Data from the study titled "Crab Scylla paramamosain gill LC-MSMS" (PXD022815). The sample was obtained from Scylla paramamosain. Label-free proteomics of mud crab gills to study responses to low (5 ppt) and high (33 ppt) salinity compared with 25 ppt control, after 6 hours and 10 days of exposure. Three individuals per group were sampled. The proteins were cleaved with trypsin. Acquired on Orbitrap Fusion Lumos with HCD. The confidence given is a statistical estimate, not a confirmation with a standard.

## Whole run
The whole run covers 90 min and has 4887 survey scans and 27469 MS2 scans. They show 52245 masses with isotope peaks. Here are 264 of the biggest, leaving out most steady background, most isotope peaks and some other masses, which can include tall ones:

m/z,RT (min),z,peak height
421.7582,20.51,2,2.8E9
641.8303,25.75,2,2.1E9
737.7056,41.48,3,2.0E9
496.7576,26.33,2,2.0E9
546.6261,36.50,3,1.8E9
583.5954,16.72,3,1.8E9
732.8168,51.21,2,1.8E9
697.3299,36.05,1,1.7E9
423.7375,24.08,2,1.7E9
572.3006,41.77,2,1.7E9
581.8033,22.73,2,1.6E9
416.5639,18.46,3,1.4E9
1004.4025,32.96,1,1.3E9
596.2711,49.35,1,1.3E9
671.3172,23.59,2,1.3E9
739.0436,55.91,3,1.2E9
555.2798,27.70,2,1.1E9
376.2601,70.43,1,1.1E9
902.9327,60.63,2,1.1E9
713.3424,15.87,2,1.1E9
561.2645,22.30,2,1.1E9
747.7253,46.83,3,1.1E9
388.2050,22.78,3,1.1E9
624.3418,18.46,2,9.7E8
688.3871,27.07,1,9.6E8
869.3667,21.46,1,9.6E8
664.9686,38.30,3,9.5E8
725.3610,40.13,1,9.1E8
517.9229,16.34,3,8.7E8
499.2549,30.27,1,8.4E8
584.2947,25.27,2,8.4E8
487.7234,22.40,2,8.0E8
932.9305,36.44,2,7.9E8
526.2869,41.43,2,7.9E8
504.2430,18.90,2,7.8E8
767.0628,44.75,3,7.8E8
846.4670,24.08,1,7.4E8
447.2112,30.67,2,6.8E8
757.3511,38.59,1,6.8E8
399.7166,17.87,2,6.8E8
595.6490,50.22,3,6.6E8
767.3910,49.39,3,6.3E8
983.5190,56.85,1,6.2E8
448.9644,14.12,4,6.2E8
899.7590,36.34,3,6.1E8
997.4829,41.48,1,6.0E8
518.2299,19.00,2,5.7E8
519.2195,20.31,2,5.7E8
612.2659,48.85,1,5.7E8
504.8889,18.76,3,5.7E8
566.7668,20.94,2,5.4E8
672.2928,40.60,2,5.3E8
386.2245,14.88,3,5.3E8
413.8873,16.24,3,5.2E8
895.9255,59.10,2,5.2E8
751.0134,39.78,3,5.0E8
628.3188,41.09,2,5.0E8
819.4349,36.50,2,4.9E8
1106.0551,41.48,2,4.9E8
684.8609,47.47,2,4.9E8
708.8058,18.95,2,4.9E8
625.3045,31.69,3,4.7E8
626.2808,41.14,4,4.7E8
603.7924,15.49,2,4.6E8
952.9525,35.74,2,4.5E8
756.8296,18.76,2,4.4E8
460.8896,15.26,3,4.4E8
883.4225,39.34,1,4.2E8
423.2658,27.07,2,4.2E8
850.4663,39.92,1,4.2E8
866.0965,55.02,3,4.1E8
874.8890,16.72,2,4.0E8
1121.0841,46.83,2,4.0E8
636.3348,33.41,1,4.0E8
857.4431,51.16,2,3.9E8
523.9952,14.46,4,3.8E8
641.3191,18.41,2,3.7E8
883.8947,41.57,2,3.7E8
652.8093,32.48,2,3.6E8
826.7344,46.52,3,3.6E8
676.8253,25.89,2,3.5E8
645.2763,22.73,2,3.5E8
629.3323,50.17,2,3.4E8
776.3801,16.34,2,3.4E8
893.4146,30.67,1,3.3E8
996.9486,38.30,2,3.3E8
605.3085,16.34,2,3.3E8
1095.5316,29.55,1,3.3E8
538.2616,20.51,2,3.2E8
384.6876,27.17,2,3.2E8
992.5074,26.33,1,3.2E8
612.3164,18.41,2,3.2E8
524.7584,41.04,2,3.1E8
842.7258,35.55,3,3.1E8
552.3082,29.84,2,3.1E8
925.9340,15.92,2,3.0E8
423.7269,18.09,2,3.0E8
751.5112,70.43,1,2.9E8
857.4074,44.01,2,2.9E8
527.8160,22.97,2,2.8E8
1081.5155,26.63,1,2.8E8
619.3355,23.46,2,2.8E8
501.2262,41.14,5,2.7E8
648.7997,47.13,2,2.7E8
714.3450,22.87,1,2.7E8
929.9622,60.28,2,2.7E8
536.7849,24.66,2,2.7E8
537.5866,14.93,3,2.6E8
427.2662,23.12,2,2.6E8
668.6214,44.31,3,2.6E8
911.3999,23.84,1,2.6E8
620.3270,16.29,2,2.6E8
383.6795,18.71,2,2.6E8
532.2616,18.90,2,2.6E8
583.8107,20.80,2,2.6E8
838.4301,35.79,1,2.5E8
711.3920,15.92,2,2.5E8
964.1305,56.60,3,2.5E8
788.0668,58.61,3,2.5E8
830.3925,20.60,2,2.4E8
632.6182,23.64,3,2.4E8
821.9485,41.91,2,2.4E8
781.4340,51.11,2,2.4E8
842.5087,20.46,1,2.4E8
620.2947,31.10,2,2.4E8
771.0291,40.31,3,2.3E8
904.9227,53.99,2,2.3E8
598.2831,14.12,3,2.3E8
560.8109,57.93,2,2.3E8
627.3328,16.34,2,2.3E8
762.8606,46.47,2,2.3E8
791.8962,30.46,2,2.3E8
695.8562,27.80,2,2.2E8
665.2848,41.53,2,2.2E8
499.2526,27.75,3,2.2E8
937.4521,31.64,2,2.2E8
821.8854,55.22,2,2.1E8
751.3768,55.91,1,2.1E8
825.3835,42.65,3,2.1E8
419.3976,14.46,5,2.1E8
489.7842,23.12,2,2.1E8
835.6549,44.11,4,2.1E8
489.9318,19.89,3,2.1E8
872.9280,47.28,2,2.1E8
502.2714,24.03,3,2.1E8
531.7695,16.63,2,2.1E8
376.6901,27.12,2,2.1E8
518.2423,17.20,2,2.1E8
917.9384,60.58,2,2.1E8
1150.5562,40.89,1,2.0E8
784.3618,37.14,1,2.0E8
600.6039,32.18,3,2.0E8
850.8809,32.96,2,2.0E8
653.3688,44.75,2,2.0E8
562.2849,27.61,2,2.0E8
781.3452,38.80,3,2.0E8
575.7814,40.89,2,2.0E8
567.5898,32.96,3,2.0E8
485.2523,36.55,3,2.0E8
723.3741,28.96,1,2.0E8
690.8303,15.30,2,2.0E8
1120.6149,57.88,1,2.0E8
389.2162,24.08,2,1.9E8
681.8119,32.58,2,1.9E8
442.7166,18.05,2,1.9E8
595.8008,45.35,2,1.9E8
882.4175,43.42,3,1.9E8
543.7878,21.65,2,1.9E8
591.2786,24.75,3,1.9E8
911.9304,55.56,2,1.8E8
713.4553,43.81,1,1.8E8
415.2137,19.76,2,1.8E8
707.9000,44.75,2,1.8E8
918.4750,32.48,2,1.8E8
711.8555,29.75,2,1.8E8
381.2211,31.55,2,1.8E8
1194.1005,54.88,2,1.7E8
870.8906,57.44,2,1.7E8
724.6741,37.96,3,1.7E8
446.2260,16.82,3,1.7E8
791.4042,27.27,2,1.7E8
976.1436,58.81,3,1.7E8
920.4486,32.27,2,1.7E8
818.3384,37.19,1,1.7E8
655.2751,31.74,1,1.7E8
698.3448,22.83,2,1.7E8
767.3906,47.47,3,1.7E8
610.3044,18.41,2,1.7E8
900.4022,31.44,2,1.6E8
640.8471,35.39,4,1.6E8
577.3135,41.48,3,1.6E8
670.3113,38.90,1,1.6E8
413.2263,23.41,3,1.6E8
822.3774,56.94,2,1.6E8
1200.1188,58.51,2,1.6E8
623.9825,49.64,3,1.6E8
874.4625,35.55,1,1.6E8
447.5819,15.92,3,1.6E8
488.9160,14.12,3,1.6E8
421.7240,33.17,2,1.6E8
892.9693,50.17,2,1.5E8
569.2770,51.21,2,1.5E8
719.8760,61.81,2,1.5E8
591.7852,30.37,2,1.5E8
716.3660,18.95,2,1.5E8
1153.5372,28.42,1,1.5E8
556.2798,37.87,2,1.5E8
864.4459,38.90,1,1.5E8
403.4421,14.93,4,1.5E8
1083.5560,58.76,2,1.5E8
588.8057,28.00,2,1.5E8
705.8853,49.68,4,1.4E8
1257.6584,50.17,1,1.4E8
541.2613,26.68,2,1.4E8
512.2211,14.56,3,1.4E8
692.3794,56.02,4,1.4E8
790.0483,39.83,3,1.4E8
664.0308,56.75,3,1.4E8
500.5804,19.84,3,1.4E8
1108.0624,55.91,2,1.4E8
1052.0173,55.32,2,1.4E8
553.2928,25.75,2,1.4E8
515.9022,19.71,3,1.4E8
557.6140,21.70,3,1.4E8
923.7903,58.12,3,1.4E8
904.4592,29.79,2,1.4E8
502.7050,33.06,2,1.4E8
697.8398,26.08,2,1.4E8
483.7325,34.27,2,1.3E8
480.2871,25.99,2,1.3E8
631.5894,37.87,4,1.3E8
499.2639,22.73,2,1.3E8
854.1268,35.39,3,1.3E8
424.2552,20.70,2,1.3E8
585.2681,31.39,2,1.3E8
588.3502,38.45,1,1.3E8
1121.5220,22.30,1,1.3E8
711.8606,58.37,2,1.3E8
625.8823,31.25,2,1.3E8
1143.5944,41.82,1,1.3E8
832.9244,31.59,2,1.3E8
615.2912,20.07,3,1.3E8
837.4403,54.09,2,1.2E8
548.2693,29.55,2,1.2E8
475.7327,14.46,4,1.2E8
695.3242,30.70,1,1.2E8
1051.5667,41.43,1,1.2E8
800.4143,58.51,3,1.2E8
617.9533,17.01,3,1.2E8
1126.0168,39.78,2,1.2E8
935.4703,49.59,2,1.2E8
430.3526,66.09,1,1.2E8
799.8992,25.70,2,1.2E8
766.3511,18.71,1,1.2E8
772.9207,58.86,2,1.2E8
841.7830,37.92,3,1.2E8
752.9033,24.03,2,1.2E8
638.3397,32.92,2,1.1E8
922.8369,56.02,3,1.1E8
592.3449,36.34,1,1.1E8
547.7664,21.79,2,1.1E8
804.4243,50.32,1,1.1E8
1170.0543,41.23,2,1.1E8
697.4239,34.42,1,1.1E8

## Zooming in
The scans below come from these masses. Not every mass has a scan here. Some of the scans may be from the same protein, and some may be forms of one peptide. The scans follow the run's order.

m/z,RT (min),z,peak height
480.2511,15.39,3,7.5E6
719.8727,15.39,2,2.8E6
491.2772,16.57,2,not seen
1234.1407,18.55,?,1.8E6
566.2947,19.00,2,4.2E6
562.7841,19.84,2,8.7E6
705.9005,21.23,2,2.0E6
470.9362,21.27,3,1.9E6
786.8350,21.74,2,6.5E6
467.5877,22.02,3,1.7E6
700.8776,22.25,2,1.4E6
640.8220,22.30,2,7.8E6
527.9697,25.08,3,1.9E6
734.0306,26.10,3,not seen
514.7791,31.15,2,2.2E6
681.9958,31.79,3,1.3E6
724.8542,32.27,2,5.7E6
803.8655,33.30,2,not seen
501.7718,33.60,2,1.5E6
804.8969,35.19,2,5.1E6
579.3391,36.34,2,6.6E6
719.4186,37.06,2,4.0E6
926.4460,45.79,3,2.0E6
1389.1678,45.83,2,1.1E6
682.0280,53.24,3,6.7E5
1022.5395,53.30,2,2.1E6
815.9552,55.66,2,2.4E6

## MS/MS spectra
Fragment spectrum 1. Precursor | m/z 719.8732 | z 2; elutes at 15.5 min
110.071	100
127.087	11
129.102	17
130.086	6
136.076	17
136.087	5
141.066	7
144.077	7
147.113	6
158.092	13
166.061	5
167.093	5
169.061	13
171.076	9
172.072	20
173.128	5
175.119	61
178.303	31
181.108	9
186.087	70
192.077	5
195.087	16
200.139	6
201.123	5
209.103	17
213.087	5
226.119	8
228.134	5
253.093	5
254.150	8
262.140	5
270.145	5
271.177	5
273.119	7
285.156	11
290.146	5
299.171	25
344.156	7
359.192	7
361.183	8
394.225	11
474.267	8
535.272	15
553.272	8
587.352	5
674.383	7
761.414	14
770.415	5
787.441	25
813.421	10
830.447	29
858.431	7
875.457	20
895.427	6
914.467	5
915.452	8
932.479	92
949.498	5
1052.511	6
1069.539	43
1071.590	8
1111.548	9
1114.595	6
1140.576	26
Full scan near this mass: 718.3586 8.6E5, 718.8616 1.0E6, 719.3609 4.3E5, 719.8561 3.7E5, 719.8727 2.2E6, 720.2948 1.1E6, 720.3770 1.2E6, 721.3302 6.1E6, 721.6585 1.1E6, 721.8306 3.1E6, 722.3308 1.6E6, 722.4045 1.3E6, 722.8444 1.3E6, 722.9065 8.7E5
Explained peaks: 175.119 (y1 +R), 290.146 (y2 +D), 361.183 (y3 +A), 474.267 (y4 +L), 587.352 (y5 +I), 674.383 (y6 +S), 761.414 (y7 +S), 875.457 (y8 +N), 932.479 (y9 +G), 1069.539 (y10 +H), 535.272 (y10++), 1140.576 (y11 +A), 186.087 (b2 +AN), 299.171 (b3 +I), 273.119 (y2-NH3), 344.156 (y3-NH3), 858.431 (y8-NH3), 914.467 (y9-H2O), 915.452 (y9-NH3), 1052.511 (y10-NH3), 169.061 (b2-NH3), 158.092 (a2), 271.177 (a3), 144.077 (GN-CO internal), 167.093 (HG-CO internal), 172.072 (GN internal), 173.128 (SI-CO internal), 181.108 (AH-CO internal), 195.087 (HG internal), 200.139 (NI-CO internal), 201.123 (SI internal), 209.103 (AH internal), 228.134 (NI internal), 110.071 (H immonium)
Candidate: ANIAHGNSSILADR
Confidence in the match: secure, 99%
Source protein: C-1-tetrahydrofolate synthase, cytoplasmic (O3P69_012202, A0AAW0TC43)

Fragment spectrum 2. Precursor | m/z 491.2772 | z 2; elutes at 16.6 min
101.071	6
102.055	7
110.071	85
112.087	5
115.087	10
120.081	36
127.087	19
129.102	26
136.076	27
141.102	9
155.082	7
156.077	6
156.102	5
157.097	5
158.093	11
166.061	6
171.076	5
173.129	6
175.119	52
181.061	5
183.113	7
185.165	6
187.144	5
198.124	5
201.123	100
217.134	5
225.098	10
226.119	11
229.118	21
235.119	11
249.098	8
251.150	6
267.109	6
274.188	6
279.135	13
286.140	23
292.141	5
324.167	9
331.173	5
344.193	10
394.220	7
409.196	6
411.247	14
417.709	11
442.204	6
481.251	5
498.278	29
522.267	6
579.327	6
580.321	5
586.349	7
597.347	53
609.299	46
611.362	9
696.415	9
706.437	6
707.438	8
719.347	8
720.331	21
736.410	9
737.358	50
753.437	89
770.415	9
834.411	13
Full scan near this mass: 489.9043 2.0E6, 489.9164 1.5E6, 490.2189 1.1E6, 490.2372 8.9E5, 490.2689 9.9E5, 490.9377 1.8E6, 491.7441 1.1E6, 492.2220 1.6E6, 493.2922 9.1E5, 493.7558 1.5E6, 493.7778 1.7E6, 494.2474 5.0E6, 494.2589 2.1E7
Explained peaks: 175.119 (y1 +R), 274.188 (y2 +V), 411.247 (y3 +H), 498.278 (y4 +S), 597.347 (y5 +V), 696.415 (y6 +V), 753.437 (y7 +G), 229.118 (b2 +DI), 286.140 (b3 +G), 158.093 (y1-NH3), 394.220 (y3-NH3), 481.251 (y4-NH3), 580.321 (y5-NH3), 736.410 (y7-NH3), 201.123 (a2), 129.102 (GV-CO internal), 157.097 (GV internal), 225.098 (SH internal), 324.167 (VSH internal), 110.071 (H immonium), 112.087 (R-NH3 immonium)
Candidate: DIGVVSHVR
Confidence in the match: secure, 99%
Source protein: Allantoate amidinohydrolase (O3P69_005673, A0AAW0U817)

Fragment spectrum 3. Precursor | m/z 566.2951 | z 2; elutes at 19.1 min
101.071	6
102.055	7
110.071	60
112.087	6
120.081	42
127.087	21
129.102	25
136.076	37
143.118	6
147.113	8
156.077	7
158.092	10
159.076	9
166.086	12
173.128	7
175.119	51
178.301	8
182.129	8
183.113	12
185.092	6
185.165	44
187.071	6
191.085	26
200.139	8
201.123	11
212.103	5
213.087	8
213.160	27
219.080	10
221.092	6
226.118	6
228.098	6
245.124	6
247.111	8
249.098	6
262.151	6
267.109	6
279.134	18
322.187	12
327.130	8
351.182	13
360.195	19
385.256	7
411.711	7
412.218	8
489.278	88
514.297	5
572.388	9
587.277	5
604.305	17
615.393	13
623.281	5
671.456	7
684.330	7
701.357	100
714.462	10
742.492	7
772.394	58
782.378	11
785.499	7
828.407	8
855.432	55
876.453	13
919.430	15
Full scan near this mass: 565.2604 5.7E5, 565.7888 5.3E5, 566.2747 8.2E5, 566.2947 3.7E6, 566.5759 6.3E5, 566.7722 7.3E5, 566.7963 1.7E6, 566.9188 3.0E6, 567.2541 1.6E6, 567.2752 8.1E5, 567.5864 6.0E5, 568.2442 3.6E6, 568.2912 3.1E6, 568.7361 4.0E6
Explained peaks: 175.119 (y1 +R), 262.151 (y2 +S), 489.278 (y5 +GGI), 604.305 (y6 +D), 701.357 (y7 +P), 351.182 (y7++), 772.394 (y8 +A), 919.430 (y9 +M[+15.9949]), 213.160 (b2 +LV), 360.195 (b3 +M[+15.9949]), 158.092 (y1-NH3), 245.124 (y2-NH3), 587.277 (y6-NH3), 684.330 (y7-NH3), 855.432 (y9-CH4SO), 185.165 (a2), 173.128 (IS-CO internal), 183.113 (IS-H2O internal), 185.092 (PD-CO internal), 191.085 (M[+15.9949]A-CO internal), 201.123 (IS internal), 213.087 (PD internal), 219.080 (M[+15.9949]A internal), 247.111 (VM[+15.9949] internal), 327.130 (PDGG internal), 112.087 (R-NH3 immonium)
Candidate: LVM[+15.9949]APDGGISR
Confidence in the match: secure, 98%
Source protein: Allantoate amidinohydrolase (O3P69_005673, A0AAW0U817)

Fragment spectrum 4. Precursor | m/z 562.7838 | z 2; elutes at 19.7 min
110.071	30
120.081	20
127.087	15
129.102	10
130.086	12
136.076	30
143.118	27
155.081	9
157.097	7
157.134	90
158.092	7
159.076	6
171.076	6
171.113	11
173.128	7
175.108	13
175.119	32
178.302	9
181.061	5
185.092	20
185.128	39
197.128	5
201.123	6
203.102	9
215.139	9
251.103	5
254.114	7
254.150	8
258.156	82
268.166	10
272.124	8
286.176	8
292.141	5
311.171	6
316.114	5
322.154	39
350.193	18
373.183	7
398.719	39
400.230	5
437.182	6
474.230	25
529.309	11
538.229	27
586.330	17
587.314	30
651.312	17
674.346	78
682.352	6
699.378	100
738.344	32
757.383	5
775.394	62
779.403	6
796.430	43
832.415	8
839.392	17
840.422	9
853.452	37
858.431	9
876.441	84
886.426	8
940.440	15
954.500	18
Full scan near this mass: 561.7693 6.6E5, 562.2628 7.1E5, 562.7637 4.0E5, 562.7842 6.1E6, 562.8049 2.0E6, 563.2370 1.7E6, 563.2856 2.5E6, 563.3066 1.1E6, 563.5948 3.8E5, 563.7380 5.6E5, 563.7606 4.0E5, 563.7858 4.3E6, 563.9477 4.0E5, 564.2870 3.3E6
Explained peaks: 175.119 (y1 +R), 322.154 (y2 +M[+15.9949]), 437.182 (y3 +D), 538.229 (y4 +T), 651.312 (y5 +L), 738.344 (y6 +S), 839.392 (y7 +T), 940.440 (y8 +T), 185.128 (b2 +AL), 286.176 (b3 +T), 158.092 (y1-NH3), 258.156 (y2-CH4SO), 373.183 (y3-CH4SO), 474.230 (y4-CH4SO), 587.314 (y5-CH4SO), 674.346 (y6-CH4SO), 775.394 (y7-CH4SO), 876.441 (y8-CH4SO), 268.166 (b3-H2O), 157.134 (a2)
Candidate: ALTTSLTDM[+15.9949]R
Confidence in the match: secure, 99%
Source protein: C-1-tetrahydrofolate synthase, cytoplasmic (O3P69_012202, A0AAW0TC43)

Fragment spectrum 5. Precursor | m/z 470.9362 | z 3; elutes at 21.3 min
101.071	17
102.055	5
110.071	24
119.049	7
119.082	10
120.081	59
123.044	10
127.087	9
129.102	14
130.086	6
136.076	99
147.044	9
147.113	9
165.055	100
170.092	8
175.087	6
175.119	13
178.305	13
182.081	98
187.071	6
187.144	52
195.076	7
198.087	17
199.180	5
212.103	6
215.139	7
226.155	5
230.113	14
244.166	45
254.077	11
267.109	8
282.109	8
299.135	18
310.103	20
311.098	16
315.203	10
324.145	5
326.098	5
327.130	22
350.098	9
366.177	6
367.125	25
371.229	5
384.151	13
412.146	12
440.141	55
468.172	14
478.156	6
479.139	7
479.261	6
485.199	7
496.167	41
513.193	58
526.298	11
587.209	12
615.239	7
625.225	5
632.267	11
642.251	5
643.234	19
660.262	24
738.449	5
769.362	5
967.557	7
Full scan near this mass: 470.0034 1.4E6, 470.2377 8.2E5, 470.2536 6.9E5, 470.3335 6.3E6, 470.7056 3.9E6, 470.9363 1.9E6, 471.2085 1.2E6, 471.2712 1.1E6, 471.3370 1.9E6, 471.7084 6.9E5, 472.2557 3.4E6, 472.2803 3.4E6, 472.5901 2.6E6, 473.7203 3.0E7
Explained peaks: 147.113 (y1 +K), 526.298 (y4 +HEI), 738.449 (y6 +LV), 967.557 (y8 +TQ), 215.139 (b2 +TI), 129.102 (y1-H2O), 130.086 (y1-NH3), 371.229 (y3-H2O), 187.144 (a2), 101.071 (Q immonium), 102.055 (E immonium), 110.071 (H immonium)
Candidate: TITQTQLVHEIK
Confidence in the match: probable, 90%
Source protein: C-1-tetrahydrofolate synthase, cytoplasmic (O3P69_012202, A0AAW0TC43)

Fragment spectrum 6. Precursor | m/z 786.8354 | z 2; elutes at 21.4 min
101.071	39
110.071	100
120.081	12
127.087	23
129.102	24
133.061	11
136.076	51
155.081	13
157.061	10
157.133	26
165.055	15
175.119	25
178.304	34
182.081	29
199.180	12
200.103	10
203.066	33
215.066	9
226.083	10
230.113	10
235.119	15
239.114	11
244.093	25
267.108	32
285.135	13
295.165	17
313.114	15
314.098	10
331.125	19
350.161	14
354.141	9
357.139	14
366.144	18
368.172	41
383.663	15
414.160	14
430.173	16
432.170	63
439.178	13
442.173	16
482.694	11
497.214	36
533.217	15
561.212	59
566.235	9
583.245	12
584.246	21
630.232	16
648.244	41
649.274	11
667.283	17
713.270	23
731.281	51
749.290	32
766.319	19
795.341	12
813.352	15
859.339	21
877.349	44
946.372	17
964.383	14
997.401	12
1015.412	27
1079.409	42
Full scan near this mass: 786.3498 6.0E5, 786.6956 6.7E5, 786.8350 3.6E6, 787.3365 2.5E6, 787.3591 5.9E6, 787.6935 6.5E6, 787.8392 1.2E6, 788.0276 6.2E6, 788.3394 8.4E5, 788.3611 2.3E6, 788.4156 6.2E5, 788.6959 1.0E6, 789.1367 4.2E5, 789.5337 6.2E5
Explained peaks: 182.081 (y1 +Y), 295.165 (y2 +L), 432.170 (b3 +M[+15.9949]FH), 561.212 (b4 +E), 648.244 (b5 +S), 749.290 (b6 +T), 877.349 (b7 +Q), 439.178 (b7++), 964.383 (b8 +S), 482.694 (b8++), 1079.409 (b9 +D), 368.172 (b3-CH4SO), 414.160 (b3-H2O), 497.214 (b4-CH4SO), 584.246 (b5-CH4SO), 630.232 (b5-H2O), 731.281 (b6-H2O), 366.144 (b6-H2O++), 813.352 (b7-CH4SO), 859.339 (b7-H2O), 430.173 (b7-H2O++), 946.372 (b8-H2O), 1015.412 (b9-CH4SO), 533.217 (a4), 200.103 (QA internal), 203.066 (SD internal), 230.113 (TQ internal), 239.114 (HE-CO internal), 244.093 (DQ internal), 267.108 (HE internal), 285.135 (FH internal), 313.114 (QSD-H2O internal), 331.125 (QSD internal), 354.141 (HES internal), 101.071 (Q immonium), 110.071 (H immonium), 120.081 (F immonium), 136.076 (Y immonium)
Candidate: M[+15.9949]FHESTQSDQALY
Confidence in the match: secure, 98%
Source protein: C-1-tetrahydrofolate synthase, cytoplasmic (O3P69_012202, A0AAW0TC43)

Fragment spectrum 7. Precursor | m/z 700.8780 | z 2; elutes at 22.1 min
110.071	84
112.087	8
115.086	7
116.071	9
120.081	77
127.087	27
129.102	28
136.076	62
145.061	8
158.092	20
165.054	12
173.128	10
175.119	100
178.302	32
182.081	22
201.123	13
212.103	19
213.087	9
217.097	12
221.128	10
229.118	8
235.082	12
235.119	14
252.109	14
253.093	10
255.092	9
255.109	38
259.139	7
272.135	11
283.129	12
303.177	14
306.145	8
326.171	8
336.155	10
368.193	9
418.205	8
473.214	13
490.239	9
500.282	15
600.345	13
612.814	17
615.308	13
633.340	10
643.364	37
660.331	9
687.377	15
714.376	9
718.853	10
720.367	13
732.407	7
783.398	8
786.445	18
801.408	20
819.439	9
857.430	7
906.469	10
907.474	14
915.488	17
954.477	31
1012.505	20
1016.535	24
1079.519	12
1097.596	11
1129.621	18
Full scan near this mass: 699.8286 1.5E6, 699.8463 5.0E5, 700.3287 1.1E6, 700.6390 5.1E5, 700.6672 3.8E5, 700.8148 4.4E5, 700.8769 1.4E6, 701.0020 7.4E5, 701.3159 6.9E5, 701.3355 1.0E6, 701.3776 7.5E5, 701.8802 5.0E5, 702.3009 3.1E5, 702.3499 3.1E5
Explained peaks: 175.119 (y1 +R), 600.345 (y5), 687.377 (y6 +S), 786.445 (y7 +V), 915.488 (y8 +E), 1016.535 (y9 +T), 1129.621 (y10 +L), 643.364 (y11++ +R), 272.135 (b2 +DR), 615.308 (b5 +LTE), 714.376 (b6 +V), 801.408 (b7 +S), 1012.505 (b9 +PN), 158.092 (y1-NH3), 259.139 (y2-NH3), 255.109 (b2-NH3), 368.193 (b3-NH3), 783.398 (b7-H2O), 500.282 (RLTE internal), 112.087 (R-NH3 immonium)
Candidate: DRLTEVSPNLTR
Confidence in the match: secure, 99%
Source protein: NADH-ubiquinone oxidoreductase 75 kDa subunit, mitochondrial (O3P69_002825, A0AAW0UQ39)

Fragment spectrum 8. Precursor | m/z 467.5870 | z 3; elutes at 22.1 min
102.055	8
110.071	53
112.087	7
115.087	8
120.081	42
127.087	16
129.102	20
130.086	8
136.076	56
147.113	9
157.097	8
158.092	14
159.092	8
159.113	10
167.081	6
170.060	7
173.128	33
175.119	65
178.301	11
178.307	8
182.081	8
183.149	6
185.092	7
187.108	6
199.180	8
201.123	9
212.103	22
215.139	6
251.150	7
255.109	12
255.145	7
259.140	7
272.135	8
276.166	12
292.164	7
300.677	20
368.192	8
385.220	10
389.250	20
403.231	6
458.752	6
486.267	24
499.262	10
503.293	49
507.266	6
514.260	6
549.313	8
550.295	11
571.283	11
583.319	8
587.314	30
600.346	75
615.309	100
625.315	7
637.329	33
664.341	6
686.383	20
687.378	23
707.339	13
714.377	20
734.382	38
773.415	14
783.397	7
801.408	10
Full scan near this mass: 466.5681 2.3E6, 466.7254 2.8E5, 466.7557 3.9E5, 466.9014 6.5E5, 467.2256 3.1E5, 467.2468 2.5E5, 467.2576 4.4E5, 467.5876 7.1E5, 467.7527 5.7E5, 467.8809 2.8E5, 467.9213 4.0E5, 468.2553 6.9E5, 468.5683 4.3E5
Same neutral mass as scan 7, in a different charge state and at about the same time. Shared peaks include scan 7's b2, b5, b6, b7, y1, y5 and y6.
Explained peaks: 175.119 (y1 +R), 276.166 (y2 +T), 389.250 (y3 +L), 503.293 (y4 +N), 600.346 (y5 +P), 300.677 (y5++), 687.378 (y6 +S), 272.135 (b2 +DR), 385.220 (b3 +L), 486.267 (b4 +T), 615.309 (b5 +E), 714.377 (b6 +V), 801.408 (b7 +S), 158.092 (y1-NH3), 259.140 (y2-NH3), 583.319 (y5-NH3), 292.164 (y5-NH3++), 255.109 (b2-NH3), 368.192 (b3-NH3), 783.397 (b7-H2O), 587.314 (a5), 686.383 (a6), 773.415 (a7), 157.097 (SP-CO internal), 159.113 (VS-CO internal), 167.081 (SP-H2O internal), 185.092 (SP internal), 187.108 (VS internal), 212.103 (PN internal), 215.139 (LT internal), 102.055 (E immonium), 112.087 (R-NH3 immonium)
Candidate: DRLTEVSPNLTR
Confidence in the match: secure, 99%
Source protein: NADH-ubiquinone oxidoreductase 75 kDa subunit, mitochondrial (O3P69_002825, A0AAW0UQ39)

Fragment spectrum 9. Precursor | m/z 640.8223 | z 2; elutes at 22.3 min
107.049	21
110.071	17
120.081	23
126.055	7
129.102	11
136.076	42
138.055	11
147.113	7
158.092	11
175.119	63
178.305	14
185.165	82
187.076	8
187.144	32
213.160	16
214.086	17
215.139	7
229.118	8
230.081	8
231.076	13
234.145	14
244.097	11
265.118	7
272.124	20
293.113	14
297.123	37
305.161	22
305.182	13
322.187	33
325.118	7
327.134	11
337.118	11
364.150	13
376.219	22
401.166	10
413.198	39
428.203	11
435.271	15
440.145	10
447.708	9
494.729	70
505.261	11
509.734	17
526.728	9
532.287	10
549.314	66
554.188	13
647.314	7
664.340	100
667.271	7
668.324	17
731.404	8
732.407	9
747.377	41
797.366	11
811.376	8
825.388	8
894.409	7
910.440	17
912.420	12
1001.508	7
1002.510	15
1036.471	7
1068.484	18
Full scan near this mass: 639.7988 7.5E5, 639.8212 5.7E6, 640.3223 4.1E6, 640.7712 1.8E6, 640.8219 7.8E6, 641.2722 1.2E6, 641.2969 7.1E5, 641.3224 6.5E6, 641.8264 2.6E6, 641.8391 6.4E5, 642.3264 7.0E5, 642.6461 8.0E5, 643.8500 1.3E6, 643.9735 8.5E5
Explained peaks: 147.113 (y1 +K), 234.145 (y2 +S), 305.182 (y3 +A), 376.219 (y4 +A), 505.261 (y5 +E), 668.324 (y6 +Y), 797.366 (y7 +E), 1068.484 (y10 +GDV), 213.160 (b2 +LV), 129.102 (y1-H2O), 185.165 (a2), 272.124 (VGD internal), 364.150 (YEA internal), 401.166 (GDVE internal), 136.076 (Y immonium)
Candidate: LVGDVEYEAASK
Confidence in the match: secure, 99%
Source protein: C-1-tetrahydrofolate synthase, cytoplasmic (O3P69_012202, A0AAW0TC43)

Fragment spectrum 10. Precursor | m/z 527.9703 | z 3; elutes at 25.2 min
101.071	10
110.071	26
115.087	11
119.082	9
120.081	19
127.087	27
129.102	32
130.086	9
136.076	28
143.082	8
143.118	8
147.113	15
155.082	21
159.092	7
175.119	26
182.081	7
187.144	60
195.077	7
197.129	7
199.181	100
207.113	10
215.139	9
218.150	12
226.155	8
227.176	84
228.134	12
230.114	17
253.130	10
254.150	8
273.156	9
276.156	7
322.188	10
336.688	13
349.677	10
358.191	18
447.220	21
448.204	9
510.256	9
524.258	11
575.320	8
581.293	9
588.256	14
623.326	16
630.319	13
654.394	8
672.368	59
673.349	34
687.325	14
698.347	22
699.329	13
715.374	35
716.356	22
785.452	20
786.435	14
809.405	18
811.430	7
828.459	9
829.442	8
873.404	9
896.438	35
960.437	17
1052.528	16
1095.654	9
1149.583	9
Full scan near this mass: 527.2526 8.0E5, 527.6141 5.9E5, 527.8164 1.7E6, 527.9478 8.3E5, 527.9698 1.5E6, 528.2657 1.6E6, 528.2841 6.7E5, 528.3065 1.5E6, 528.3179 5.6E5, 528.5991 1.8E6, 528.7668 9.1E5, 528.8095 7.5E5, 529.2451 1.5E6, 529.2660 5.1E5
Explained peaks: -
Candidate: none found

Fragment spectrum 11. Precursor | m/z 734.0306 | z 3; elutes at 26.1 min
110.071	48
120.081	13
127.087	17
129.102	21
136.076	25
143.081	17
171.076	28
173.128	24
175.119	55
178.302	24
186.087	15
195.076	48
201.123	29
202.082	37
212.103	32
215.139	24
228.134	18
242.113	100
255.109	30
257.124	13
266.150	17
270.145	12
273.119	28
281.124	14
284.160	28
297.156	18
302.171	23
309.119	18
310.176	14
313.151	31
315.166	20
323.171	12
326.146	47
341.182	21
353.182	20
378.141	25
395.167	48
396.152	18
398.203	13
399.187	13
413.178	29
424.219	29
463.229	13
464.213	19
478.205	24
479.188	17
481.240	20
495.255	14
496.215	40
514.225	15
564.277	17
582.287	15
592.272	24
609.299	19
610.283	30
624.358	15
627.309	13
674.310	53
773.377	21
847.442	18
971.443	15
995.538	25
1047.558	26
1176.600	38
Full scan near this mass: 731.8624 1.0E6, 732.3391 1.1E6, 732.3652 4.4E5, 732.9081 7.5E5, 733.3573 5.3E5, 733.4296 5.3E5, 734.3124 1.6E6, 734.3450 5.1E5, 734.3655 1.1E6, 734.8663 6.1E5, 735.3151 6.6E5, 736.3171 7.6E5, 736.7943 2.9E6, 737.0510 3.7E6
Explained peaks: 175.119 (y1 +R), 624.358 (y5), 995.538 (y9), 674.310 (b6), 773.377 (b7 +V), 971.443 (b9-CH4SO), 110.071 (H immonium)
Candidate: RTDSVDVM[+15.9949]DAVGSNIVVNHR
Confidence in the match: probable, 90%
Source protein: NADH-ubiquinone oxidoreductase 75 kDa subunit, mitochondrial (O3P69_002825, A0AAW0UQ39)

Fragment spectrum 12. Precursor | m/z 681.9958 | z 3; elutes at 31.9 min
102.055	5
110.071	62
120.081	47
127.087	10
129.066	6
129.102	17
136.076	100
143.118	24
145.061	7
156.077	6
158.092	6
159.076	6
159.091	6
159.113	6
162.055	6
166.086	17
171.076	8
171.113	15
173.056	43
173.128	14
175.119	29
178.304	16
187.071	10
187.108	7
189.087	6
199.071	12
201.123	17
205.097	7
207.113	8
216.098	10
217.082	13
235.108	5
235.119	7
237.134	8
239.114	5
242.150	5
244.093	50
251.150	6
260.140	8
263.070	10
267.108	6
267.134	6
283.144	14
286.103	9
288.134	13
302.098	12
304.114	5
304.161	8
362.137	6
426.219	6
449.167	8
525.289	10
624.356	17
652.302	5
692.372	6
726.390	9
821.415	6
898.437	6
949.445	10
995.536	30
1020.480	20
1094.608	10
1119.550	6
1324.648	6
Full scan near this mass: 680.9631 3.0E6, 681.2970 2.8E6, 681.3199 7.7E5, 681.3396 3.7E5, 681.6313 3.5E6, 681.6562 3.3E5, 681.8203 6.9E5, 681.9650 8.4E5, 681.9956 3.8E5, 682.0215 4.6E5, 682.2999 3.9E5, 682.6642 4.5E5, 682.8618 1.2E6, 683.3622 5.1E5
Against scan 11, the neutral mass is about 156.10 Da lighter. Shared peaks include scan 11's y1, y5 and y9.
Explained peaks: 175.119 (y1 +R), 426.219 (y3 +NH), 525.289 (y4 +V), 624.356 (y5 +V), 995.536 (y9), 1094.608 (y10 +V), 217.082 (b2 +TD), 304.114 (b3 +S), 158.092 (y1-NH3), 199.071 (b2-H2O), 286.103 (b3-H2O), 189.087 (a2), 362.137 (DVM[+15.9949] internal), 110.071 (H immonium)
Candidate: TDSVDVM[+15.9949]DAVGSNIVVNHR
Confidence in the match: secure, 99%
Source protein: NADH-ubiquinone oxidoreductase 75 kDa subunit, mitochondrial (O3P69_002825, A0AAW0UQ39)

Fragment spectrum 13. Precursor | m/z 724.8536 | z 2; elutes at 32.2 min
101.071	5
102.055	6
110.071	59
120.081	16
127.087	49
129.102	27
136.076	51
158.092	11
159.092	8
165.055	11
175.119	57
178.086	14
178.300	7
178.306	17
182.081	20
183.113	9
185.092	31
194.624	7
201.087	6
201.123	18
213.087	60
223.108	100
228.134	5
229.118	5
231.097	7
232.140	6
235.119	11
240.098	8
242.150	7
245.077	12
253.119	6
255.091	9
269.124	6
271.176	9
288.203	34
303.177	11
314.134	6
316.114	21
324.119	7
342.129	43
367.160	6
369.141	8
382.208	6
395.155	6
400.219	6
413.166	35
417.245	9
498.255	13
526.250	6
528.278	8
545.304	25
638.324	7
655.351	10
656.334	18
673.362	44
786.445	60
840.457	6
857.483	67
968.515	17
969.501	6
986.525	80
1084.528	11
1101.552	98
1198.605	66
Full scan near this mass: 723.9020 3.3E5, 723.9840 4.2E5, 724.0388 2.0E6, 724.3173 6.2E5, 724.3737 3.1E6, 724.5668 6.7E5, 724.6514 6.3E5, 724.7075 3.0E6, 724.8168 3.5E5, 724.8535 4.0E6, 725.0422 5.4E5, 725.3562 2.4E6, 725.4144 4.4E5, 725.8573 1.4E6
Explained peaks: 175.119 (y1 +R), 288.203 (y2 +L), 417.245 (y3 +E), 545.304 (y4 +Q), 673.362 (y5 +Q), 786.445 (y6 +L), 857.483 (y7 +A), 986.525 (y8 +E), 1101.552 (y9 +D), 1198.605 (y10 +P), 158.092 (y1-NH3), 271.176 (y2-NH3), 400.219 (y3-NH3), 528.278 (y4-NH3), 655.351 (y5-H2O), 656.334 (y5-NH3), 840.457 (y7-NH3), 968.515 (y8-H2O), 969.501 (y8-NH3), 1084.528 (y9-NH3), 223.108 (a2), 185.092 (PD-CO internal), 201.087 (EA internal), 213.087 (PD internal), 242.150 (LQ internal), 245.077 (DE internal), 316.114 (DEA internal), 324.119 (PDE-H2O internal), 342.129 (PDE internal), 413.166 (PDEA internal), 526.250 (PDEAL internal), 101.071 (Q immonium), 102.055 (E immonium), 136.076 (Y immonium)
Candidate: SYPDEALQQELR
Confidence in the match: secure, 99%
Source protein: Fructose-bisphosphate aldolase (O3P69_001660, A0AAW0UZ95)

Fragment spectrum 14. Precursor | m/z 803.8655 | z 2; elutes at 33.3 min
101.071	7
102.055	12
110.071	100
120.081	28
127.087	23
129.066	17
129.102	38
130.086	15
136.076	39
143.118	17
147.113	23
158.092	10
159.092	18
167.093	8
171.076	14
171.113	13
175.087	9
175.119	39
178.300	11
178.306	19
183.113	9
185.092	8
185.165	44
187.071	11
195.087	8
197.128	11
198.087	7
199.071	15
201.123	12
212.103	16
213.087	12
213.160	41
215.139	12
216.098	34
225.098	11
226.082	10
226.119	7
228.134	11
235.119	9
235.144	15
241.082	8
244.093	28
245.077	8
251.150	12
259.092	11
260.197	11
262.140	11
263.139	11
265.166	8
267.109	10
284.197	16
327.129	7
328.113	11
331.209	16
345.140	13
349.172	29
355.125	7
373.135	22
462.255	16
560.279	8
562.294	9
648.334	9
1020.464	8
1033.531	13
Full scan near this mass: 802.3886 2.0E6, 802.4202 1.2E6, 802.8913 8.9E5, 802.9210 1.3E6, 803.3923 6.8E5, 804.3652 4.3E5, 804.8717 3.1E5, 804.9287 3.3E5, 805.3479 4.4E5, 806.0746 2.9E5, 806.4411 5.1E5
Explained peaks: 147.113 (y1 +K), 262.140 (y2 +D), 349.172 (y3 +S), 462.255 (y4 +L), 648.334 (y5 +W), 1020.464 (y8 +NEE), 216.098 (b2 +TN), 345.140 (b3 +E), 129.102 (y1-H2O), 130.086 (y1-NH3), 198.087 (b2-H2O), 199.071 (b2-NH3), 327.129 (b3-H2O), 328.113 (b3-NH3), 355.125 (NEE-H2O internal), 373.135 (NEE internal), 102.055 (E immonium), 159.092 (W immonium)
Candidate: TNEEINEEWLSDK
Confidence in the match: secure, 99%
Source protein: NADH-ubiquinone oxidoreductase 75 kDa subunit, mitochondrial (O3P69_002825, A0AAW0UQ39)

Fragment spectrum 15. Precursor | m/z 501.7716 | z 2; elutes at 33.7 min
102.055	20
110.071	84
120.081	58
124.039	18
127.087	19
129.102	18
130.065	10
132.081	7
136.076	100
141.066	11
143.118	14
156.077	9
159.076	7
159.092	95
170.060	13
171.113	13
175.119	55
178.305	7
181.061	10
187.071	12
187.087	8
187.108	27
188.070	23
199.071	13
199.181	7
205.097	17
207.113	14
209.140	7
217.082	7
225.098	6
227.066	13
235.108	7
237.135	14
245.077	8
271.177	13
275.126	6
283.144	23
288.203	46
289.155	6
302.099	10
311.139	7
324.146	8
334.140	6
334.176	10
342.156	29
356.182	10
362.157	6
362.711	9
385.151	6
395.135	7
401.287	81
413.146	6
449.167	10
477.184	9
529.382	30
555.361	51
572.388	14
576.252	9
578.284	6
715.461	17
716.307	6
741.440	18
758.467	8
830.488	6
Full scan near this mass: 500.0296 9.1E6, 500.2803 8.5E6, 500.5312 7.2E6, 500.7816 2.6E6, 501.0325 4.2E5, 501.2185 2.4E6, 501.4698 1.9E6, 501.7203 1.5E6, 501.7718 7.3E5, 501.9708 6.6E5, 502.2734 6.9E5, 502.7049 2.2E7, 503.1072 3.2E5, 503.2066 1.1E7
Explained peaks: 175.119 (y1 +R), 288.203 (y2 +I), 401.287 (y3 +I), 572.388 (y4 +K[+43.0058]), 758.467 (y5 +W), 245.077 (b2 +ED), 271.177 (y2-NH3), 555.361 (y4-NH3), 741.440 (y5-NH3), 227.066 (b2-H2O), 413.146 (b3-H2O), 102.055 (a1), 217.082 (a2), 159.092 (W immonium)
Candidate: EDWK[+43.0058]IIR
Confidence in the match: probable, 90%
Source protein: NADH-ubiquinone oxidoreductase 75 kDa subunit, mitochondrial (O3P69_002825, A0AAW0UQ39)

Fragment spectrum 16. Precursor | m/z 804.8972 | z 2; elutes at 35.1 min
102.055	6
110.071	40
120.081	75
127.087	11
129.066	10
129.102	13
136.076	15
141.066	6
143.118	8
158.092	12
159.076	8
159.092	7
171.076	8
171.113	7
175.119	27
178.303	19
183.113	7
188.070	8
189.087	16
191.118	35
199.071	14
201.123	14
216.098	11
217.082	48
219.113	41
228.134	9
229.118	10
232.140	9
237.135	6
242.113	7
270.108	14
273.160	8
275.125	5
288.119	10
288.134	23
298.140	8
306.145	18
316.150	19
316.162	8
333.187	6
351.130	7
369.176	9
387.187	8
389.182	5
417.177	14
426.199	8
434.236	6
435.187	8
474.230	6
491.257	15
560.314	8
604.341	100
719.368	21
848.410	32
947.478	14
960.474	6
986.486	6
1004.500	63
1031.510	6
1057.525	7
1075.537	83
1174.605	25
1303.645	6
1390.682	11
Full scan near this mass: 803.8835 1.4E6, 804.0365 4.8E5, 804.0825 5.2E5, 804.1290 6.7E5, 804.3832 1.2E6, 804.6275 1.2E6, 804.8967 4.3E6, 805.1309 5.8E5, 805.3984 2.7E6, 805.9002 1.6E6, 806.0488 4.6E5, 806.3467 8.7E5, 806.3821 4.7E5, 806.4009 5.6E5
Explained peaks: 175.119 (y1 +R), 232.140 (y2 +G), 333.187 (y3 +T), 434.236 (y4 +T), 491.257 (y5 +G), 604.341 (y6 +L), 719.368 (y7 +D), 848.410 (y8 +E), 947.478 (y9 +V), 1004.500 (y10 +G), 1075.537 (y11 +A), 1174.605 (y12 +V), 1303.645 (y13 +E), 1390.682 (y14 +S), 219.113 (b2 +FA), 306.145 (b3 +S), 435.187 (b4 +E), 158.092 (y1-NH3), 316.162 (y3-NH3), 474.230 (y5-NH3), 986.486 (y10-H2O), 1057.525 (y11-H2O), 288.134 (b3-H2O), 417.177 (b4-H2O), 191.118 (a2), 129.066 (AG internal), 141.066 (AS-H2O internal), 143.118 (VA-CO internal), 159.076 (AS internal), 171.113 (VA internal), 189.087 (SE-CO internal), 199.071 (SE-H2O internal), 201.123 (EV-CO internal), 217.082 (SE internal), 228.134 (VAG internal), 229.118 (EV internal), 270.108 (ASE-H2O internal), 288.119 (ASE internal), 298.140 (SEV-H2O internal), 316.150 (SEV internal), 387.187 (ASEV internal), 102.055 (E immonium), 120.081 (F immonium)
Candidate: FASEVAGVEDLGTTGR
Confidence in the match: secure, 99%
Source protein: NADH-ubiquinone oxidoreductase 75 kDa subunit, mitochondrial (O3P69_002825, A0AAW0UQ39)

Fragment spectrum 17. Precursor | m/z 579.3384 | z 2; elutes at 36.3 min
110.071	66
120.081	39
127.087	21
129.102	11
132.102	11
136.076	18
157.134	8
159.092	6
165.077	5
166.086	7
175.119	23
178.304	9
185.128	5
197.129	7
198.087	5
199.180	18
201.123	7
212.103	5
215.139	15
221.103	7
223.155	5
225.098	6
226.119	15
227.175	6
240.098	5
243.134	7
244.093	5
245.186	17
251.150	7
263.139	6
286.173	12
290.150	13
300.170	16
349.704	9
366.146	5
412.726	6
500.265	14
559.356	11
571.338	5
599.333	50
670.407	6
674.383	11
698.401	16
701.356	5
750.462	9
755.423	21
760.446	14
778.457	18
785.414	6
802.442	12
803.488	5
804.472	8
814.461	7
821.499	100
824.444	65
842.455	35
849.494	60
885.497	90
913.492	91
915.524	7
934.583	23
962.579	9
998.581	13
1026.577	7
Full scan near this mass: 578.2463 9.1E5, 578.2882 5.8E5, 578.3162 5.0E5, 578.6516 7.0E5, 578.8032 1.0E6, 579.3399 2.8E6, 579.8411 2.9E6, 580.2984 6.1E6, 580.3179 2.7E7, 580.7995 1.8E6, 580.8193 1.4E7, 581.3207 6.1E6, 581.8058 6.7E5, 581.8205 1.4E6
Explained peaks: 132.102 (y1 +L), 245.186 (y2 +L), 500.265 (b4), 599.333 (b5 +V), 300.170 (b5++), 698.401 (b6 +V), 349.704 (b6++), 755.423 (b7 +G), 842.455 (b8 +S), 913.492 (b9 +A), 1026.577 (b10 +L), 227.175 (y2-H2O), 778.457 (b8-CH4SO), 824.444 (b8-H2O), 412.726 (b8-H2O++), 849.494 (b9-CH4SO), 962.579 (b10-CH4SO), 571.338 (a5), 670.407 (a6), 814.461 (a8), 885.497 (a9), 998.581 (a10)
Candidate: RPM[+15.9949]VVVGSALL
Confidence in the match: probable, 90%
Also possible: RP[+15.9949]MVVVGSALL - outside chance, 10%
Source protein: NADH-ubiquinone oxidoreductase 75 kDa subunit, mitochondrial (O3P69_002825, A0AAW0UQ39)

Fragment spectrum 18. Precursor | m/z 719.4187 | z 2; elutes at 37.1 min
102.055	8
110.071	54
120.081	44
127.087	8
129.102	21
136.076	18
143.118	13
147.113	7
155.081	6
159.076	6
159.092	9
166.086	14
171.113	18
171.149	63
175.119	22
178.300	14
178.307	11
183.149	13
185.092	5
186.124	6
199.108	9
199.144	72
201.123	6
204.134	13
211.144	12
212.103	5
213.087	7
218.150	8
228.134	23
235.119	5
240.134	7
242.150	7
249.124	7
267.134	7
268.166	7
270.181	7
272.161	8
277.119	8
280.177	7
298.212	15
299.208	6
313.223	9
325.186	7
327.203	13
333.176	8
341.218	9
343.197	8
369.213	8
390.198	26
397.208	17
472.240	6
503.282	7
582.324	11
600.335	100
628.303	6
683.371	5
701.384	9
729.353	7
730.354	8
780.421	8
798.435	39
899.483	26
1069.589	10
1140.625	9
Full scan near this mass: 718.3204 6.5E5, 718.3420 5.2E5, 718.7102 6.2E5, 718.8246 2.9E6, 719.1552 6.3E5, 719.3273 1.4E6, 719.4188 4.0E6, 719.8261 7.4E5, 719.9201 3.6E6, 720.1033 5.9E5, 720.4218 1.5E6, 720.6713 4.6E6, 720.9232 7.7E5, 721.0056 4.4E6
Explained peaks: 147.113 (y1 +K), 204.134 (y2 +G), 333.176 (y3 +E), 390.198 (y4 +G), 503.282 (y5 +L), 600.335 (y6 +P), 701.384 (y7 +T), 798.435 (y8 +P), 899.483 (y9 +T), 1069.589 (y11 +GI), 1140.625 (y12 +A), 199.144 (b2 +VV), 298.212 (b3 +V), 129.102 (y1-H2O), 186.124 (y2-H2O), 582.324 (y6-H2O), 683.371 (y7-H2O), 780.421 (y8-H2O), 171.149 (a2), 143.118 (VA-CO internal), 171.113 (VA internal), 183.149 (PL-CO internal), 199.108 (TP internal), 211.144 (PL internal), 228.134 (VAG internal), 242.150 (AGI internal), 268.166 (PLG internal), 270.181 (VVA internal), 272.161 (GIT internal), 327.203 (VVAG internal), 341.218 (VAGI internal), 343.197 (AGIT internal), 369.213 (GITP internal), 397.208 (TPTP internal), 102.055 (E immonium)
Candidate: VVVAGITPTPLGEGK
Confidence in the match: secure, 99%
Source protein: C-1-tetrahydrofolate synthase, cytoplasmic (O3P69_012202, A0AAW0TC43)

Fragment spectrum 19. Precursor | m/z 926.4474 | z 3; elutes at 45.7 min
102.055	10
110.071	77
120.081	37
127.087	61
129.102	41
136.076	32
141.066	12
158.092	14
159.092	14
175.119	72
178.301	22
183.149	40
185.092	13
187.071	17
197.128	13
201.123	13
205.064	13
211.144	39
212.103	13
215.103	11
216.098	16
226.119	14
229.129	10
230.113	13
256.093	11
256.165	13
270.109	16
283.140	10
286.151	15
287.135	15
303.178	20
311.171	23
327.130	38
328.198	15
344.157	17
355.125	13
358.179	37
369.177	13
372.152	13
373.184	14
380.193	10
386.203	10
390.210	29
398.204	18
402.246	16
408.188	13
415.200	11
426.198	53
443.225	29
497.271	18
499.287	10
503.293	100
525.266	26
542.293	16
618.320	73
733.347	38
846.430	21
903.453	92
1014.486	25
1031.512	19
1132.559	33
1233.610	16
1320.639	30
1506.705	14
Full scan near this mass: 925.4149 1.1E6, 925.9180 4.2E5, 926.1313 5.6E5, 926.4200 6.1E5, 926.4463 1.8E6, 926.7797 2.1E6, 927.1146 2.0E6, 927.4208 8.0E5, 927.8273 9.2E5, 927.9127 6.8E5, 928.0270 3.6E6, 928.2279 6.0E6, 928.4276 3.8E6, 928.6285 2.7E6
Explained peaks: 175.119 (y1 +R), 303.178 (y2 +Q), 390.210 (y3 +S), 503.293 (y4 +L), 618.320 (y5 +D), 733.347 (y6 +D), 846.430 (y7 +L), 903.453 (y8 +G), 1031.512 (y9 +Q), 1132.559 (y10 +T), 1233.610 (y11 +T), 1320.639 (y12 +S), 1506.705 (y14 +GE), 215.103 (b2 +VD), 386.203 (b3 +K[+43.0058]), 443.225 (b4 +G), 542.293 (b5 +V), 158.092 (y1-NH3), 286.151 (y2-NH3), 373.184 (y3-NH3), 1014.486 (y9-NH3), 369.177 (b3-NH3), 185.092 (b3-NH3++), 426.198 (b4-NH3), 525.266 (b5-NH3), 183.149 (PL-CO internal), 187.071 (EG internal), 197.128 (VP internal), 201.123 (LS internal), 205.064 (M[+15.9949]G internal), 211.144 (PL internal), 212.103 (TQ-H2O internal), 216.098 (SQ internal), 229.129 (K[+43.0058]G internal), 230.113 (TQ internal), 256.165 (GVV internal), 287.135 (DK[+43.0058] internal), 328.198 (K[+43.0058]GV internal), 344.157 (DK[+43.0058]G internal), 358.179 (PLM[+15.9949] internal), 415.200 (PLM[+15.9949]G internal), 102.055 (E immonium)
Candidate: VDK[+43.0058]GVVPLM[+15.9949]GSEGESTTQGLDDLSQR
Confidence in the match: favoured, 80%
Also possible: VDK[+43.0058]GVVP[+15.9949]LMGSEGESTTQGLDDLSQR - outside chance, 5%
Source protein: Fructose-bisphosphate aldolase (O3P69_001660, A0AAW0UZ95)

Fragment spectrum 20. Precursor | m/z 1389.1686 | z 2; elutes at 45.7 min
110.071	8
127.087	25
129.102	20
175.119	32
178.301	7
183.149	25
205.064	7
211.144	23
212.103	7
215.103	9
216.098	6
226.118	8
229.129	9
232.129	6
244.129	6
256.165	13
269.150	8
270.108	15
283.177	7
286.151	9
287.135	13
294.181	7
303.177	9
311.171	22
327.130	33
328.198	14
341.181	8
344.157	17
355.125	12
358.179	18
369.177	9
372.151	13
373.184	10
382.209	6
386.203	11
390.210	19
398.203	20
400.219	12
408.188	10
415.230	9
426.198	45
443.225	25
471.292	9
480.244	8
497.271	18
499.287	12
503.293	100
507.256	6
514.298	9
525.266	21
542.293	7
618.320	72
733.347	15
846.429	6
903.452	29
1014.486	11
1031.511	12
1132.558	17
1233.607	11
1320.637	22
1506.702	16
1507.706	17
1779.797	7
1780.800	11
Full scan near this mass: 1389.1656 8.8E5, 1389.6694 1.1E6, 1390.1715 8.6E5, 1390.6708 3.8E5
Explained peaks: 175.119 (y1 +R), 303.177 (y2 +Q), 390.210 (y3 +S), 503.293 (y4 +L), 618.320 (y5 +D), 733.347 (y6 +D), 846.429 (y7 +L), 903.452 (y8 +G), 1031.511 (y9 +Q), 1132.558 (y10 +T), 1233.607 (y11 +T), 1320.637 (y12 +S), 1506.702 (y14 +GE), 1779.797 (y17 +GSE), 215.103 (b2 +VD), 386.203 (b3 +K[+43.0058]), 443.225 (b4 +G), 542.293 (b5 +V), 286.151 (y2-NH3), 373.184 (y3-NH3), 1014.486 (y9-NH3), 369.177 (b3-NH3), 426.198 (b4-NH3), 525.266 (b5-NH3), 415.230 (a4), 514.298 (a5), 183.149 (PL-CO internal), 205.064 (M[+15.9949]G internal), 211.144 (PL internal), 216.098 (SQ internal), 229.129 (K[+43.0058]G internal), 256.165 (GVV internal), 287.135 (DK[+43.0058] internal), 328.198 (K[+43.0058]GV internal), 344.157 (DK[+43.0058]G internal), 358.179 (PLM[+15.9949] internal), 400.219 (TQGL internal), 1507.706 (y14 M+1), 1780.800 (y17 M+1)
Candidate: VDK[+43.0058]GVVPLM[+15.9949]GSEGESTTQGLDDLSQR
Confidence in the match: probable, 85%
Also possible: another sequence or form - outside chance, 15%
Source protein: Fructose-bisphosphate aldolase (O3P69_001660, A0AAW0UZ95)

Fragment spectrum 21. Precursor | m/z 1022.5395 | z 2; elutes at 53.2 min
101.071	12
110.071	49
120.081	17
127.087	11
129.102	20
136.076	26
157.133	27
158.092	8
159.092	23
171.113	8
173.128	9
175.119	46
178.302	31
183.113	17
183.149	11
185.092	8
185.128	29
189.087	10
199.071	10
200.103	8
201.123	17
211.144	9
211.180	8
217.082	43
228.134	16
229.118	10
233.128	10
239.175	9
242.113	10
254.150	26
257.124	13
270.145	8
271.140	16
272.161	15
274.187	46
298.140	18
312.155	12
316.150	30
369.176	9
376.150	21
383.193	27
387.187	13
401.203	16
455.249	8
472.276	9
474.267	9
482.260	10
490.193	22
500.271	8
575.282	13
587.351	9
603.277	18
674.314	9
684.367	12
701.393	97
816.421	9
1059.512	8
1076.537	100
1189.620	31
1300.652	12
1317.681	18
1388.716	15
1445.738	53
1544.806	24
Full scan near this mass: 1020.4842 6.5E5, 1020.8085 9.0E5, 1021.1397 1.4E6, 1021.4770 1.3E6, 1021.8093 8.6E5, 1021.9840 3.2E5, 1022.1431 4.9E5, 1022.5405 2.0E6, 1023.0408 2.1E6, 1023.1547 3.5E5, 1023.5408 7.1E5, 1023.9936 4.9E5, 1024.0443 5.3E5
Explained peaks: 175.119 (y1 +R), 274.187 (y2 +V), 474.267 (y4 +AE), 587.351 (y5 +L), 701.393 (y6 +N), 816.421 (y7 +D), 1076.537 (y9 +PY), 1189.620 (y10 +L), 1317.681 (y11 +Q), 1388.716 (y12 +A), 1445.738 (y13 +G), 1544.806 (y14 +V), 185.128 (b2 +AL), 272.161 (b3 +S), 401.203 (b4 +E), 500.271 (b5 +V), 158.092 (y1-NH3), 684.367 (y6-NH3), 1059.512 (y9-NH3), 1300.652 (y11-NH3), 254.150 (b3-H2O), 383.193 (b4-H2O), 482.260 (b5-H2O), 157.133 (a2), 472.276 (a5), 173.128 (LS-CO internal), 183.113 (LS-H2O internal), 183.149 (LP-CO internal), 189.087 (SE-CO internal), 199.071 (SE-H2O internal), 200.103 (AQ internal), 201.123 (LS internal), 211.144 (LP internal), 217.082 (SE internal), 228.134 (NL internal), 229.118 (EV internal), 257.124 (GAQ internal), 298.140 (SEV-H2O internal), 316.150 (SEV internal), 376.150 (PYD internal), 490.193 (PYDN internal), 603.277 (PYDNL internal), 674.314 (PYDNLA internal), 101.071 (Q immonium), 136.076 (Y immonium)
Candidate: ALSEVVGAQLPYDNLAEVR
Confidence in the match: secure, 99%
Source protein: NADH-ubiquinone oxidoreductase 75 kDa subunit, mitochondrial (O3P69_002825, A0AAW0UQ39)

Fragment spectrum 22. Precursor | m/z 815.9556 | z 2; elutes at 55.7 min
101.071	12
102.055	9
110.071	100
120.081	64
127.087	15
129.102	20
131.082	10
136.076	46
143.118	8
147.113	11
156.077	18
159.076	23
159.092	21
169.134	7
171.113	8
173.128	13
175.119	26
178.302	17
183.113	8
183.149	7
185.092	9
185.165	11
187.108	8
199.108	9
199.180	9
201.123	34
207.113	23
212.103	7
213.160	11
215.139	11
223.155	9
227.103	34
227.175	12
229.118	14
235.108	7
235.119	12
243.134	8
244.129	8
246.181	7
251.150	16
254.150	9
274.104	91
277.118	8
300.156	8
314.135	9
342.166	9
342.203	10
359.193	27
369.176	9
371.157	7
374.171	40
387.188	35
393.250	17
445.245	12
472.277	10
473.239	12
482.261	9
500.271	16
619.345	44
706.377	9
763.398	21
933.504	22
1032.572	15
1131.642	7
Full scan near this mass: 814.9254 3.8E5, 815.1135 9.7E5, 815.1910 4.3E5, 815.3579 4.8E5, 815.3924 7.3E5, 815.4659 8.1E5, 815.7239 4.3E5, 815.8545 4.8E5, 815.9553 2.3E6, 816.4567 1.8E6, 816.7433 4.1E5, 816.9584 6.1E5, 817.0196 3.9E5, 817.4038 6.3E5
Explained peaks: 147.113 (y1 +K), 246.181 (y2 +V), 393.250 (y3 +F), 619.345 (y5 +PE), 706.377 (y6 +S), 763.398 (y7 +G), 933.504 (y9 +GI), 1032.572 (y10 +V), 1131.642 (y11 +V), 159.076 (b2 +SA), 274.104 (b3 +D), 387.188 (b4 +I), 500.271 (b5 +L), 129.102 (y1-H2O), 369.176 (b4-H2O), 482.261 (b5-H2O), 131.082 (a2), 359.193 (a4), 472.277 (a5), 300.156 (ADI internal), 314.135 (SPE internal), 342.203 (DIL internal), 371.157 (GSPE internal), 374.171 (PEF internal), 473.239 (PEFV internal), 102.055 (E immonium), 120.081 (F immonium)
Candidate: SADILVVGIGSPEFVK
Confidence in the match: secure, 99%
Source protein: C-1-tetrahydrofolate synthase, cytoplasmic (O3P69_012202, A0AAW0TC43)

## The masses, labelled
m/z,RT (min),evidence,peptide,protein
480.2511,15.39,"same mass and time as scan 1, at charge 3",ANIAHGNSSILADR,"C-1-tetrahydrofolate synthase, cytoplasmic (A0AAW0TC43)"
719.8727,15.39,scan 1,ANIAHGNSSILADR,"C-1-tetrahydrofolate synthase, cytoplasmic (A0AAW0TC43)"
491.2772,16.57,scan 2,DIGVVSHVR,Allantoate amidinohydrolase (A0AAW0U817)
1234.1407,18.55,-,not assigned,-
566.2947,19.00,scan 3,LVM[+15.9949]APDGGISR,Allantoate amidinohydrolase (A0AAW0U817)
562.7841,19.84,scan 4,ALTTSLTDM[+15.9949]R,"C-1-tetrahydrofolate synthase, cytoplasmic (A0AAW0TC43)"
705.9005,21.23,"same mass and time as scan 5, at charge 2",TITQTQLVHEIK,"C-1-tetrahydrofolate synthase, cytoplasmic (A0AAW0TC43)"
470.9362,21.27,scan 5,TITQTQLVHEIK,"C-1-tetrahydrofolate synthase, cytoplasmic (A0AAW0TC43)"
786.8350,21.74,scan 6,M[+15.9949]FHESTQSDQALY,"C-1-tetrahydrofolate synthase, cytoplasmic (A0AAW0TC43)"
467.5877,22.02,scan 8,DRLTEVSPNLTR,"NADH-ubiquinone oxidoreductase 75 kDa subunit, mitochondrial (A0AAW0UQ39)"
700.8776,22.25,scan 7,DRLTEVSPNLTR,"NADH-ubiquinone oxidoreductase 75 kDa subunit, mitochondrial (A0AAW0UQ39)"
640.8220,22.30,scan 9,LVGDVEYEAASK,"C-1-tetrahydrofolate synthase, cytoplasmic (A0AAW0TC43)"
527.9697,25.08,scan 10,not assigned,-
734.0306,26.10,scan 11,RTDSVDVM[+15.9949]DAVGSNIVVNHR,"NADH-ubiquinone oxidoreductase 75 kDa subunit, mitochondrial (A0AAW0UQ39)"
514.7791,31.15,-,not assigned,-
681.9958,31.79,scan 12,TDSVDVM[+15.9949]DAVGSNIVVNHR,"NADH-ubiquinone oxidoreductase 75 kDa subunit, mitochondrial (A0AAW0UQ39)"
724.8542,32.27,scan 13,SYPDEALQQELR,Fructose-bisphosphate aldolase (A0AAW0UZ95)
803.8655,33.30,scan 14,TNEEINEEWLSDK,"NADH-ubiquinone oxidoreductase 75 kDa subunit, mitochondrial (A0AAW0UQ39)"
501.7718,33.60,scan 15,EDWK[+43.0058]IIR,"NADH-ubiquinone oxidoreductase 75 kDa subunit, mitochondrial (A0AAW0UQ39)"
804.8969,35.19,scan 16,FASEVAGVEDLGTTGR,"NADH-ubiquinone oxidoreductase 75 kDa subunit, mitochondrial (A0AAW0UQ39)"
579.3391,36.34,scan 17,RPM[+15.9949]VVVGSALL (site uncertain),"NADH-ubiquinone oxidoreductase 75 kDa subunit, mitochondrial (A0AAW0UQ39)"
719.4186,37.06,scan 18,VVVAGITPTPLGEGK,"C-1-tetrahydrofolate synthase, cytoplasmic (A0AAW0TC43)"
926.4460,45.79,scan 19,VDK[+43.0058]GVVPLM[+15.9949]GSEGESTTQGLDDLSQR (site uncertain),Fructose-bisphosphate aldolase (A0AAW0UZ95)
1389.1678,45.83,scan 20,VDK[+43.0058]GVVPLM[+15.9949]GSEGESTTQGLDDLSQR,Fructose-bisphosphate aldolase (A0AAW0UZ95)
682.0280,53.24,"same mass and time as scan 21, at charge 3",ALSEVVGAQLPYDNLAEVR,"NADH-ubiquinone oxidoreductase 75 kDa subunit, mitochondrial (A0AAW0UQ39)"
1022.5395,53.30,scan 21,ALSEVVGAQLPYDNLAEVR,"NADH-ubiquinone oxidoreductase 75 kDa subunit, mitochondrial (A0AAW0UQ39)"
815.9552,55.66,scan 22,SADILVVGIGSPEFVK,"C-1-tetrahydrofolate synthase, cytoplasmic (A0AAW0TC43)"

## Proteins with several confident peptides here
- Scans 1, 4, 5, 6, 9, 18 and 22: 7 peptides of C-1-tetrahydrofolate synthase, cytoplasmic (O3P69_012202, A0AAW0TC43). These scans cover residues 153-164, 286-301, 330-341, 450-464, 542-554, 652-661 and 718-731 of its 1026 residues.
- Scans 2 and 3: 2 peptides of Allantoate amidinohydrolase (O3P69_005673, A0AAW0U817). These scans cover residues 356-375 of its 401 residues.
- Scans 7, 8, 11, 12, 14, 15, 16, 17 and 21: 8 peptides of NADH-ubiquinone oxidoreductase 75 kDa subunit, mitochondrial (O3P69_002825, A0AAW0UQ39). These scans cover residues 178-193, 240-259, 270-282, 463-473 and 610-647 of its 717 residues.
- Scans 13, 19 and 20: 2 peptides of Fructose-bisphosphate aldolase (O3P69_001660, A0AAW0UZ95). These scans cover residues 6-17 and 109-134 of its 365 residues.